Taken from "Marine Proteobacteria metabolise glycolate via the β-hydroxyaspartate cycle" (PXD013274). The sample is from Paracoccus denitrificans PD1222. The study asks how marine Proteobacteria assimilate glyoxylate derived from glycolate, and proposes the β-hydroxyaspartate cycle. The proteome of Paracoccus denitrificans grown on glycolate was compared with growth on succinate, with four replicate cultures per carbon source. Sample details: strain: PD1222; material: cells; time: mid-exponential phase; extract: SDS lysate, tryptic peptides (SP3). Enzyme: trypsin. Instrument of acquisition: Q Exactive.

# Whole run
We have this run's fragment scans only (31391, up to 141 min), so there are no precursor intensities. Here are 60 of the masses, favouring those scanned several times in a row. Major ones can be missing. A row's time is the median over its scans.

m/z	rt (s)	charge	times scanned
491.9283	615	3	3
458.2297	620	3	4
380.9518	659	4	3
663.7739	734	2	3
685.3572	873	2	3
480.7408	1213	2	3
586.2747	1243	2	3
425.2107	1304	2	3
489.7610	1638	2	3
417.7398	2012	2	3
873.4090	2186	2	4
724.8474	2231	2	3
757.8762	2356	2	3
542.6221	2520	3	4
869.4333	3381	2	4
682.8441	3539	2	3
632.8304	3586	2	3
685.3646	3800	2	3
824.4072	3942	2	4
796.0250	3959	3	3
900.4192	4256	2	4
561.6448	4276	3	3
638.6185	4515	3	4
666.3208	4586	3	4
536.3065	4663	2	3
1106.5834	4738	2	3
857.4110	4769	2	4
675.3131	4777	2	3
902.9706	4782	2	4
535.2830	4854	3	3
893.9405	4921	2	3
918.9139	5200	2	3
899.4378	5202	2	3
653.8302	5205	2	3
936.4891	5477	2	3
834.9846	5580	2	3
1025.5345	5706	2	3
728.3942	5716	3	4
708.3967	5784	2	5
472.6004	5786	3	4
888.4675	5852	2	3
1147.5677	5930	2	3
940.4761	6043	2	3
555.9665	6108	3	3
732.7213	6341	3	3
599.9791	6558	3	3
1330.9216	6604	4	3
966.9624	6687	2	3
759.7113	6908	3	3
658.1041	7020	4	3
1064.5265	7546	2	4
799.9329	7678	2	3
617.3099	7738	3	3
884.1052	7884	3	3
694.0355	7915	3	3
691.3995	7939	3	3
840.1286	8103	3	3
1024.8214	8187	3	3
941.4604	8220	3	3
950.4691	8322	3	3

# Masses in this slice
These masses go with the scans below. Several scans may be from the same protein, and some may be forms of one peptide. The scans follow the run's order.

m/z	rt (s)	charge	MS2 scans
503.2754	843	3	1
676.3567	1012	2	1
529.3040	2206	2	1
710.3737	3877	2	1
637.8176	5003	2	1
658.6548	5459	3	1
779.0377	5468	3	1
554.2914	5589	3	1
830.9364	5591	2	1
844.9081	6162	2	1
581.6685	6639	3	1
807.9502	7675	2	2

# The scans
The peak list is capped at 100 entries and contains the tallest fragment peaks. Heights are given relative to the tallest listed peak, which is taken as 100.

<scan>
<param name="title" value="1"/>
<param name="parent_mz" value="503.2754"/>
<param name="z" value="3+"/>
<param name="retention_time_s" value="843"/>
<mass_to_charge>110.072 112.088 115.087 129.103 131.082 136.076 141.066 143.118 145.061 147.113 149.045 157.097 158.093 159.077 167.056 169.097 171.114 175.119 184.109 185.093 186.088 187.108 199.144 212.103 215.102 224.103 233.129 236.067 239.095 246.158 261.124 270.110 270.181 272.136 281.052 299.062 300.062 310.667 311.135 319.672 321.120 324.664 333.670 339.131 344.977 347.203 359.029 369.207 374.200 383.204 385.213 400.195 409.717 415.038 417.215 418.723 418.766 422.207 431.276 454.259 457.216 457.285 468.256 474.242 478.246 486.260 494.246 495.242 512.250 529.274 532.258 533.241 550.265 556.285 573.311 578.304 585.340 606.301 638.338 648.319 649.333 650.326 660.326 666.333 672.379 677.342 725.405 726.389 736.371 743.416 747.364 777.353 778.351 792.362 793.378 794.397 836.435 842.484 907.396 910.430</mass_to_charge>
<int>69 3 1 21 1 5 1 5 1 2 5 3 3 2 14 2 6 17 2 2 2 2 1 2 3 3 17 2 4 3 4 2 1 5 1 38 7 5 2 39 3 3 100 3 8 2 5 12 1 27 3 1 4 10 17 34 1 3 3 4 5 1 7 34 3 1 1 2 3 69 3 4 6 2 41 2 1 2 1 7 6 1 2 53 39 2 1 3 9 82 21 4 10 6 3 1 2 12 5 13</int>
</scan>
Candidate: RVTGDHVAVVGQNR, secure, 99%
Annotated peaks:
110.072 → immonium H
112.088 → immonium R-NH3
129.103 → VG-CO internal
131.082 → TG-CO internal
141.066 → TG-H2O internal
143.118 → VA-CO internal
157.097 → VG internal
158.093 → y1-NH3
159.077 → TG internal
171.114 → VA internal
175.119 → y1
186.088 → GQ internal
199.144 → VV internal
270.181 → VAV internal
272.136 → y2-NH3
324.664 → b6-H2O²⁺
333.670 → b6²⁺
374.200 → b7-H2O²⁺
383.204 → b7²⁺
400.195 → y3-NH3
409.717 → b8-H2O²⁺
418.723 → b8²⁺
457.216 → y4-NH3
468.256 → b9²⁺
474.242 → y4
512.250 → b5-NH3
529.274 → b5
556.285 → y5-NH3
573.311 → y5
638.338 → a6
648.319 → b6-H2O
666.333 → b6
672.379 → y6
726.389 → y7-NH3
743.416 → y7
836.435 → b8
842.484 → y8
Apparently also in the isolation window: VDDAQMTAR (2+), giving b2 215.102, y2 246.158, y3 347.203, y4 478.246, y5 606.301, y6 677.342, y8 907.396

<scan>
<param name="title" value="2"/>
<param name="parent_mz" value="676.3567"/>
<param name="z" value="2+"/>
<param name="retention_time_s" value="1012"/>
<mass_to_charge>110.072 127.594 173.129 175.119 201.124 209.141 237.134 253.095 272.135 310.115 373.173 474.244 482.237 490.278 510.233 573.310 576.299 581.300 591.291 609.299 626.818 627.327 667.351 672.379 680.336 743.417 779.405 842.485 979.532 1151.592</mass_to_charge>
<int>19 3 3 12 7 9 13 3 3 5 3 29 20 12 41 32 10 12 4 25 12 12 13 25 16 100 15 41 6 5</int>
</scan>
Relative to scan 1, this peptide measures about 156.11 Da lighter. Recurring here: scan 1's y1, y4, y5, y6, y7 and y8. Shifted by that mass: that scan's b5 to 373.173 (b4 here), b6 to 510.233 (b5 here), b8 to 680.336 (b7 here).
Candidate: VTGDHVAVVGQNR, secure, 99%
Annotated peaks:
110.072 → immonium H
173.129 → a2
175.119 → y1
201.124 → b2
209.141 → HV-CO internal
237.134 → HV internal
253.095 → DH internal
272.135 → y2-NH3
310.115 → GDH internal
373.173 → b4
474.244 → y4
482.237 → a5
490.278 → y9²⁺
510.233 → b5
573.310 → y5
576.299 → y11²⁺
591.291 → b6-H2O
609.299 → b6
626.818 → y12²⁺
667.351 → precursor-H2O²⁺
672.379 → y6
680.336 → b7
743.417 → y7
779.405 → b8
842.485 → y8
1151.592 → y11

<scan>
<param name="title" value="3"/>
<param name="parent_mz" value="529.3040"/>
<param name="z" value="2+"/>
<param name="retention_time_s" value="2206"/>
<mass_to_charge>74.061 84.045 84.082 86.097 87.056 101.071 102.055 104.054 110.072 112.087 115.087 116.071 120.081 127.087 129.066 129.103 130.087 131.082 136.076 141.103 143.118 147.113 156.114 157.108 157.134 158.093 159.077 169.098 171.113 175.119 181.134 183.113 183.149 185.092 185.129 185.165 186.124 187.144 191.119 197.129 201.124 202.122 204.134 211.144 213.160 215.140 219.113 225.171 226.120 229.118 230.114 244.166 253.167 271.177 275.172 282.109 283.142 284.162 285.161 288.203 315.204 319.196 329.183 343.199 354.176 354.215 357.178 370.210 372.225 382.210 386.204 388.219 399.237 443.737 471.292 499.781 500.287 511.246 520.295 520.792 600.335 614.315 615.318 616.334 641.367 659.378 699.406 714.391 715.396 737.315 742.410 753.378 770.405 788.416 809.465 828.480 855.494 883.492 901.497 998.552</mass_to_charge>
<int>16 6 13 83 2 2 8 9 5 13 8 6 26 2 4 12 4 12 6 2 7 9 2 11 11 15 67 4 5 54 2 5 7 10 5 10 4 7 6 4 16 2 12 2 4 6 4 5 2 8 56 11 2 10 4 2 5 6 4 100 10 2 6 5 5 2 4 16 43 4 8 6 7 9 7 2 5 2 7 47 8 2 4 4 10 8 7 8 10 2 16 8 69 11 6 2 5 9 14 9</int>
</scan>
Candidate: RLEEIELR, secure, 99%
Annotated peaks:
84.045 → immonium E-H2O
86.097 → immonium L/I
102.055 → immonium E
112.087 → immonium R-NH3
157.108 → y1-H2O
158.093 → y1-NH3
175.119 → y1
253.167 → b2-NH3
271.177 → y2-NH3
288.203 → y2
382.210 → b3-NH3
399.237 → b3
511.246 → b4-NH3
520.295 → precursor-H2O²⁺
520.792 → precursor-NH3²⁺
641.367 → b5
659.378 → y5
742.410 → a6
753.378 → b6-NH3
770.405 → b6
788.416 → y6
855.494 → a7
883.492 → b7
901.497 → y7

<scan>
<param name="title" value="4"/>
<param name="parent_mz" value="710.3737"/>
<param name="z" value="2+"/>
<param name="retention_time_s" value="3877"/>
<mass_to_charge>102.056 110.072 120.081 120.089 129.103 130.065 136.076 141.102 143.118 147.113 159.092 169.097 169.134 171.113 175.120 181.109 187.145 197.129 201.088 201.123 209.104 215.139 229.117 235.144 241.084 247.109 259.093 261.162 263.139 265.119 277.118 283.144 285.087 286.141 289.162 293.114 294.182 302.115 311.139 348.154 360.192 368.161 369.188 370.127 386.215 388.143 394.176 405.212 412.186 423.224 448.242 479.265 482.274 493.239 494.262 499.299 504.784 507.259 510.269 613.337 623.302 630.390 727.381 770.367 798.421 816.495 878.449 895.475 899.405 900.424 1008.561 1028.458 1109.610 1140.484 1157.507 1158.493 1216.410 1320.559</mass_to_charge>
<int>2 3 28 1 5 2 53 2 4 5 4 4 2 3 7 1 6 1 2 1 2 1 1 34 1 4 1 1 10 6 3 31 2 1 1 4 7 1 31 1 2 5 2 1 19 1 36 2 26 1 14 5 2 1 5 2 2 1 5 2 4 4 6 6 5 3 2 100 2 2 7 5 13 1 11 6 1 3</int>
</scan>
Candidate: FYTLPANNLPGGR, secure, 99%
Annotated peaks:
120.081 → immonium F
136.076 → immonium Y
141.102 → PA-CO internal
169.097 → PA internal
175.120 → y1
187.145 → TL-CO internal
197.129 → TL-H2O internal
215.139 → TL internal
247.109 → YT-H2O internal
265.119 → YT internal
283.144 → a2
289.162 → y3
311.139 → b2
369.188 → y4-NH3
386.215 → y4
394.176 → b3-H2O
412.186 → b3
448.242 → y9²⁺
482.274 → y5-NH3
499.299 → y5
504.784 → y10²⁺
507.259 → b4-H2O
510.269 → PANNL internal
613.337 → y6
727.381 → y7
798.421 → y8
878.449 → y9-NH3
895.475 → y9
1008.561 → y10
1109.610 → y11
Apparently also in the isolation window: VYEEEFEAEFK (2+), giving y1 147.113, b2 263.139, y2 294.182, y3 423.224, y4 494.262, y5 623.302, y6 770.367, y8 1028.458, y9 1157.507, y10 1320.559

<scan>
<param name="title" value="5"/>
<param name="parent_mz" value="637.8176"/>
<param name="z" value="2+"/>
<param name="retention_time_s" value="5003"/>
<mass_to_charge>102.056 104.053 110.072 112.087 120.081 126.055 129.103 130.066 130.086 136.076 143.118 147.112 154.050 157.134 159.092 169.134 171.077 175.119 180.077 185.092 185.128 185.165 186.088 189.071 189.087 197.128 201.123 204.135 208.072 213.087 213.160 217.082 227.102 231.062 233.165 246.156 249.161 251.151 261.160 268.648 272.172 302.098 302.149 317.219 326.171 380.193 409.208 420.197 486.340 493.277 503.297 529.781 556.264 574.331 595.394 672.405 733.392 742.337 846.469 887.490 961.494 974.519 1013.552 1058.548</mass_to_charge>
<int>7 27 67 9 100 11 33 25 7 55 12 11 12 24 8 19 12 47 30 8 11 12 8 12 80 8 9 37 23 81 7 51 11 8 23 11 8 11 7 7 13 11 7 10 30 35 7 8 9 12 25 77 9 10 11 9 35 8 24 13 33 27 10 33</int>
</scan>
Candidate: SEPDLTEWLGK, secure, 99%
Annotated peaks:
102.056 → immonium E
129.103 → y1-H2O
130.086 → y1-NH3
147.112 → y1
159.092 → immonium W
189.087 → a2
204.135 → y2
217.082 → b2
317.219 → y3
326.171 → PDL internal
503.297 → y4
529.781 → y9²⁺
556.264 → PDLTE internal
733.392 → y6
742.337 → PDLTEW internal
846.469 → y7
961.494 → y8
1058.548 → y9

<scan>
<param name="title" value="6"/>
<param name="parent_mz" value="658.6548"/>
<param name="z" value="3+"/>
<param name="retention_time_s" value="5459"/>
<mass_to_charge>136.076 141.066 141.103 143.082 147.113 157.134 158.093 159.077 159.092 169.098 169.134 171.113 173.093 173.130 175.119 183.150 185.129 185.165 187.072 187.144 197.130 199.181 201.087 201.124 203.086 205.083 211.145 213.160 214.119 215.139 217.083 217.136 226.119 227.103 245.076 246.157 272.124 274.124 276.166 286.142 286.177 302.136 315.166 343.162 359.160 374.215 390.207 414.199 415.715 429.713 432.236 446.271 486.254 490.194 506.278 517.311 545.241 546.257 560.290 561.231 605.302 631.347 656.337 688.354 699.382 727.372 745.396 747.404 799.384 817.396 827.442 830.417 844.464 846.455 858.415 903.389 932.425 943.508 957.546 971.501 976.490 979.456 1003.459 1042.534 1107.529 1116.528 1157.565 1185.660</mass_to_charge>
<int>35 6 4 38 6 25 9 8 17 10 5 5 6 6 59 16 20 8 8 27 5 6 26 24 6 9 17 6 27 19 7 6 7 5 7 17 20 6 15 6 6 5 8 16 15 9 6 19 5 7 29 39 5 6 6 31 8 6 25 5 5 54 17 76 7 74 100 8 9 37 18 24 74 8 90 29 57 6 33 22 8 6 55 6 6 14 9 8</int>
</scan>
Candidate: EREGLAAMLADEGAQWAR, secure, 98%
Annotated peaks:
158.093 → y1-NH3
159.092 → immonium W
175.119 → y1
246.157 → y2
274.124 → AAM internal
429.713 → b8²⁺
432.236 → y3
486.254 → b9²⁺
560.290 → y4
656.337 → b6
688.354 → y6
699.382 → a7
727.372 → b7
799.384 → y7-H2O
817.396 → y7
830.417 → a8
858.415 → b8
932.425 → y8
943.508 → a9
971.501 → b9
1003.459 → y9
1042.534 → b10
1157.565 → b11
Apparently also in the isolation window: AAAEAMGSVDILVNNAGITR (3+), giving b2 143.082, b3 214.119, y2 276.166, b4 343.162, b5 414.199, y4 446.271, y5 517.311, b6 545.241, y7 745.396, y8 844.464, b10 903.389, y9 957.546, y11 1185.660

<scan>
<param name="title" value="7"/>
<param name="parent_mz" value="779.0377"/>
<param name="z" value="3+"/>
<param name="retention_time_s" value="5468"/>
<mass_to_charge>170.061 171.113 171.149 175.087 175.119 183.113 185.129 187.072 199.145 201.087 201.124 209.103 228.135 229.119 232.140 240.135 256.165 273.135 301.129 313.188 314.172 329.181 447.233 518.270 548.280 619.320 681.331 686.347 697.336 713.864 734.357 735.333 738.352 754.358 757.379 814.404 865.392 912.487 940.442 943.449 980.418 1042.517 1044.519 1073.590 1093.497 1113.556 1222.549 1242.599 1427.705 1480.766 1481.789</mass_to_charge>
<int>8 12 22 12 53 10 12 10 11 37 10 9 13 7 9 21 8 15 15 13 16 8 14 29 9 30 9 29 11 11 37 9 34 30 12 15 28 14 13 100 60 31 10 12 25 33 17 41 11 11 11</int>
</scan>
Candidate: RTEIGEAGEVAEIDMDAMIER, secure, 99%
Annotated peaks:
171.113 → IG internal
175.119 → y1
187.072 → GE internal
201.087 → EA internal
201.124 → EV-CO internal
229.119 → EV internal
314.172 → AEI internal
548.280 → y4
619.320 → y5
686.347 → b6
734.357 → y6
757.379 → b7
814.404 → b8
865.392 → y7
943.449 → b9
980.418 → y8
1042.517 → b10
1093.497 → y9
1113.556 → b11
1222.549 → y10
1242.599 → b12

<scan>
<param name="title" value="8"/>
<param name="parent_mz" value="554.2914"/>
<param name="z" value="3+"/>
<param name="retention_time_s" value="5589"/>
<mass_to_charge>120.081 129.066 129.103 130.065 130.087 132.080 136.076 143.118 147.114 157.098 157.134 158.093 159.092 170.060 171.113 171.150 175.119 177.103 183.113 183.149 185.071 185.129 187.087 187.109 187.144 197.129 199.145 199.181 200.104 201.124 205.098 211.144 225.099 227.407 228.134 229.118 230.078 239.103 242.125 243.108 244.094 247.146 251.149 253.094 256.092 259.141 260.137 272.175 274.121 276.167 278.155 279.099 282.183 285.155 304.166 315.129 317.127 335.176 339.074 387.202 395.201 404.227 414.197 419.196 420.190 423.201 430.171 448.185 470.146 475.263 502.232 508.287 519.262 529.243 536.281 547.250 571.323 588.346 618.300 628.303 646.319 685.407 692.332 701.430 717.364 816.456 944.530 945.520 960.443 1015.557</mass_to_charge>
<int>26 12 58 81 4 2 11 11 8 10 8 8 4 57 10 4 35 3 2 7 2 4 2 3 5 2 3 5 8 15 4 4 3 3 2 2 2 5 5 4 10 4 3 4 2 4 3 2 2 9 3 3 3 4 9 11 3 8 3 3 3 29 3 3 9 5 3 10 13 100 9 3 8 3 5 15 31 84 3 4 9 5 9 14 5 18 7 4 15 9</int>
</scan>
Candidate: AGDGFVVAGADILAQTR, secure, 99%
Annotated peaks:
120.081 → immonium F
129.066 → b2
143.118 → VA-CO internal
157.134 → LA-CO internal
158.093 → y1-NH3
171.113 → VA internal
171.150 → VV-CO internal
175.119 → y1
177.103 → GF-CO internal
185.129 → LA internal
199.145 → VV internal
200.104 → AQ internal
201.124 → DI-CO internal
205.098 → GF internal
228.134 → VAG internal
229.118 → DI internal
230.078 → GDG internal
244.094 → b3
247.146 → FV internal
259.141 → y2-NH3
276.167 → y2
304.166 → GFV internal
315.129 → AGAD internal
387.202 → y3-NH3
404.227 → y3
419.196 → DGFV internal
420.190 → a5
430.171 → b5-H2O
448.185 → b5
475.263 → y4
508.287 → y10²⁺
529.243 → b6-H2O
547.250 → b6
571.323 → y5-NH3
588.346 → y5
628.303 → b7-H2O
646.319 → b7
701.430 → y6
717.364 → b8
816.456 → y7
944.530 → y9
960.443 → b11
1015.557 → y10

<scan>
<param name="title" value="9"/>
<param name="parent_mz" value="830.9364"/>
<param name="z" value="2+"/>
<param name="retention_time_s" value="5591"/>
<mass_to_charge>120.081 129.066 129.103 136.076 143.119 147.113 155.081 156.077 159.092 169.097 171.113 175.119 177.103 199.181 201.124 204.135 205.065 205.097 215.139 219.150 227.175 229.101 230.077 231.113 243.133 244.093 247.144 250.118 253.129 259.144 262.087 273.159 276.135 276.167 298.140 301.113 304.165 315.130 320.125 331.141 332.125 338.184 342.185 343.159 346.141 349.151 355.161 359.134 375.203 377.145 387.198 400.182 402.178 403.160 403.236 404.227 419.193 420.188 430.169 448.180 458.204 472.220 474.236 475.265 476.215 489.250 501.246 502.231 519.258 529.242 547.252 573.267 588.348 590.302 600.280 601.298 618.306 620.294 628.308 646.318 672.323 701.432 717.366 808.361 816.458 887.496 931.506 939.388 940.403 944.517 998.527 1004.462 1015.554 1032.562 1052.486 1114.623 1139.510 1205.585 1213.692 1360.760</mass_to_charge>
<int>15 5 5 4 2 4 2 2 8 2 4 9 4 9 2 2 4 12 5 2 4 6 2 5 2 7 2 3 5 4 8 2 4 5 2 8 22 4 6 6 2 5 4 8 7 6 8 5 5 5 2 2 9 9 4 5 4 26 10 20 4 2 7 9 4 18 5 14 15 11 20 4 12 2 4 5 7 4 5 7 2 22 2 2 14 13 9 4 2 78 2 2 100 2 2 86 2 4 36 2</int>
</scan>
Same neutral mass as scan 8, in a different charge state and at about the same time. Shared peaks include that scan's y2, y3, y4, y5, y6, y7, y9 and y10.
Candidate: AGDGFVVAGADILAQTR, secure, 99%
Annotated peaks:
120.081 → immonium F
129.066 → b2
143.119 → VA-CO internal
171.113 → VA internal
175.119 → y1
177.103 → GF-CO internal
199.181 → IL-CO internal
205.097 → GF internal
219.150 → FV-CO internal
227.175 → IL internal
230.077 → GDG internal
244.093 → b3
247.144 → FV internal
259.144 → y2-NH3
276.167 → y2
301.113 → b4
304.165 → GFV internal
315.130 → AGAD internal
320.125 → DGF internal
377.145 → GDGF internal
387.198 → y3-NH3
403.236 → GFVV internal
404.227 → y3
419.193 → DGFV internal
420.188 → a5
430.169 → b5-H2O
448.180 → b5
475.265 → y4
519.258 → a6
529.242 → b6-H2O
547.252 → b6
588.348 → y5
628.308 → b7-H2O
646.318 → b7
701.432 → y6
816.458 → y7
887.496 → y8
944.517 → y9
998.527 → y10-NH3
1015.554 → y10
1114.623 → y11
1213.692 → y12
1360.760 → y13

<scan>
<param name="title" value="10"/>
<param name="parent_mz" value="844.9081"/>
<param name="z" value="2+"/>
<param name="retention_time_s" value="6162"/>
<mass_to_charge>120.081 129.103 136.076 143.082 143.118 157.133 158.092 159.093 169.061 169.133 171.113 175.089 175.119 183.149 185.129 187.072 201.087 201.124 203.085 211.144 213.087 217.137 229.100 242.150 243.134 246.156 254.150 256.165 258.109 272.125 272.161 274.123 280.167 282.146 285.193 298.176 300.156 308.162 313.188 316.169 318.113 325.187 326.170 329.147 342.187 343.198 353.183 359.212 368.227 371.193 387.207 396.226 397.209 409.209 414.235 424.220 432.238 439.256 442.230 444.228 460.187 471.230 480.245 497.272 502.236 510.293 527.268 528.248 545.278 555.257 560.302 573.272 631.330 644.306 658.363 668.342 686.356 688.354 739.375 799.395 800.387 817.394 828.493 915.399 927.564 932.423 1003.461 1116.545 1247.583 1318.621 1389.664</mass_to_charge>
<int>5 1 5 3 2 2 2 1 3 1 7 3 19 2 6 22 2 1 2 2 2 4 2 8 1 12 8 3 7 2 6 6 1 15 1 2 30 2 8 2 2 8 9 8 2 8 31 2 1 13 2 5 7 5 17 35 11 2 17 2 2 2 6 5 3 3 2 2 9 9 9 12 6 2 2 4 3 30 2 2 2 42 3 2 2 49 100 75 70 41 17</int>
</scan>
Against scan 6, this peptide measures about 285.14 Da lighter. Shared peaks include scan 6's y1, y2, y3, y6, y7, y8 and y9. Shifted by that mass: that scan's b6 to 371.193 (b4 here), b7 to 442.230 (b5 here), b8 to 573.272 (b6 here), b9 to 686.356 (b7 here).
Candidate: EGLAAMLADEGAQWAR, secure, 99%
Annotated peaks:
143.082 → AA internal
143.118 → GL-CO internal
157.133 → LA-CO internal
158.092 → y1-NH3
159.093 → immonium W
169.061 → b2-H2O
171.113 → GL internal
175.089 → AM-CO internal
175.119 → y1
185.129 → LA internal
187.072 → b2
203.085 → AM internal
242.150 → GLA internal
246.156 → y2
256.165 → LAA internal
258.109 → EGA internal
272.161 → a3
274.123 → AAM internal
282.146 → b3-H2O
300.156 → b3
313.188 → GLAA internal
316.169 → AML internal
343.198 → a4
353.183 → b4-H2O
371.193 → b4
387.207 → LAAM internal
414.235 → a5
424.220 → b5-H2O
432.238 → y3
442.230 → b5
502.236 → y9²⁺
545.278 → a6
555.257 → b6-H2O
573.272 → b6
631.330 → y5
658.363 → a7
668.342 → b7-H2O
686.356 → b7
688.354 → y6
739.375 → b8-H2O
817.394 → y7
915.399 → y8-NH3
932.423 → y8
1003.461 → y9
1116.545 → y10
1247.583 → y11
1318.621 → y12
1389.664 → y13

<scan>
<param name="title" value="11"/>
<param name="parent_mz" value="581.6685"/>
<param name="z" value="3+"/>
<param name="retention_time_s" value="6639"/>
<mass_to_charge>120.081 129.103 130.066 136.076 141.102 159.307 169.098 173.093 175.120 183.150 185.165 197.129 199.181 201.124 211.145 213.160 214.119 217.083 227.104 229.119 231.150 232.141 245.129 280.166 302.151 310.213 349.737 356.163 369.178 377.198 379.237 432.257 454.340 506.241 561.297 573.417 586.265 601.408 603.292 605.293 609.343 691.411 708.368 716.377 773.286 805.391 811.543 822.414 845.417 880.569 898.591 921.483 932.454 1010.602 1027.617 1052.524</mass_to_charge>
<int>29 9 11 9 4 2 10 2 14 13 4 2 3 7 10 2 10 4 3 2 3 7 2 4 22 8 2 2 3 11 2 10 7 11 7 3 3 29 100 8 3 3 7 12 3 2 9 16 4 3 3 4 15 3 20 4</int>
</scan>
Candidate: KLLVFPLSELPEMAR, secure, 99%
Annotated peaks:
120.081 → immonium F
175.120 → y1
183.150 → PL-CO internal
185.165 → LV-CO internal
201.124 → LS internal
211.145 → PL internal
213.160 → LV internal
217.083 → SE internal
227.104 → PE internal
245.129 → FP internal
302.151 → y5²⁺
349.737 → b6²⁺
377.198 → y3
454.340 → b4
506.241 → y4
573.417 → a5
586.265 → y5-NH3
601.408 → b5
603.292 → y5
716.377 → y6
811.543 → b7
845.417 → y7
880.569 → b8-H2O
898.591 → b8
932.454 → y8
1010.602 → b9-NH3
1027.617 → b9
Apparently also in the isolation window: VNPAPLVMVNFESLGR (3+), giving b2 214.119, y2 232.141, y4 432.257, y5 561.297, b7 691.411, y6 708.368, y7 822.414, y8 921.483, y9 1052.524

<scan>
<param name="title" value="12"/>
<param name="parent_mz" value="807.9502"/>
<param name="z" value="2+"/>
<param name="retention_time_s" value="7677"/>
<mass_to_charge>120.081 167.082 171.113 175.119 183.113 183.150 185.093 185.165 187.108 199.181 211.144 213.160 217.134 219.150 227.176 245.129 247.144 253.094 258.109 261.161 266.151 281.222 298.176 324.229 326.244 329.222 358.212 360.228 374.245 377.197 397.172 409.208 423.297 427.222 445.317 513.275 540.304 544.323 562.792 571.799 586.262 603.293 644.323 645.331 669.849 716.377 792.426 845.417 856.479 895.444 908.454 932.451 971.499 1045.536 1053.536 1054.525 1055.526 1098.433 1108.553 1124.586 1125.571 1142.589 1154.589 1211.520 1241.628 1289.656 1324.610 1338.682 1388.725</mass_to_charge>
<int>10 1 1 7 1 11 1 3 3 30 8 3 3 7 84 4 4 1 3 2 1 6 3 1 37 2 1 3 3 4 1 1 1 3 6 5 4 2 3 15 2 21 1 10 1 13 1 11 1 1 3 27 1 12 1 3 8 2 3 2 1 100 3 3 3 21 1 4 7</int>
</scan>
Compared with scan 11, the neutral mass is about 128.10 Da lighter. Recurring here: that scan's y1, y3, y5, y6, y7 and y8. Moved by the same mass: scan 11's b4 to 326.244 (b3 here).
Candidate: LLVFPLSELPEMAR, secure, 99%
Annotated peaks:
120.081 → immonium F
175.119 → y1
183.150 → PL-CO internal
185.165 → LV-CO internal
199.181 → a2
211.144 → PL internal
213.160 → LV internal
217.134 → FP-CO internal
219.150 → VF-CO internal
227.176 → b2
245.129 → FP internal
247.144 → VF internal
298.176 → PLS internal
326.244 → b3
358.212 → FPL internal
360.228 → LVF internal
377.197 → y3
427.222 → PLSE internal
540.304 → PLSEL internal
562.792 → y10-H2O²⁺
571.799 → y10²⁺
586.262 → y5-NH3
603.293 → y5
645.331 → y11²⁺
716.377 → y6
845.417 → y7
932.451 → y8
1045.536 → y9
1124.586 → y10-H2O
1125.571 → y10-NH3
1142.589 → y10
1289.656 → y11
1388.725 → y12

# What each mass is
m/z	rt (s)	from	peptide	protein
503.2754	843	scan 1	RVTGDHVAVVGQNR	parC
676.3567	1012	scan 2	VTGDHVAVVGQNR	parC
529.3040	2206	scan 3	RLEEIELR	parC
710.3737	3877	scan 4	FYTLPANNLPGGR	parC
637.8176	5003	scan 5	SEPDLTEWLGK	parC
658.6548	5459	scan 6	EREGLAAMLADEGAQWAR	parC
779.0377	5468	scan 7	RTEIGEAGEVAEIDMDAMIER	parC
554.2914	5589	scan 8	AGDGFVVAGADILAQTR	parC
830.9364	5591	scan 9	AGDGFVVAGADILAQTR	parC
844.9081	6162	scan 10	EGLAAMLADEGAQWAR	parC
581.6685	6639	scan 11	KLLVFPLSELPEMAR	parC
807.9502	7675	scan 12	LLVFPLSELPEMAR	parC

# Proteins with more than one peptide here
- Scans 1, 2, 3, 4, 5, 6, 7, 8, 9, 10, 11 and 12: 11 peptides of DNA topoisomerase 4 subunit A (parC, A1B539). These scans cover residues 444-451, 460-477, 499-519, 574-586, 622-638, 653-681 and 718-728 of its 747 residues.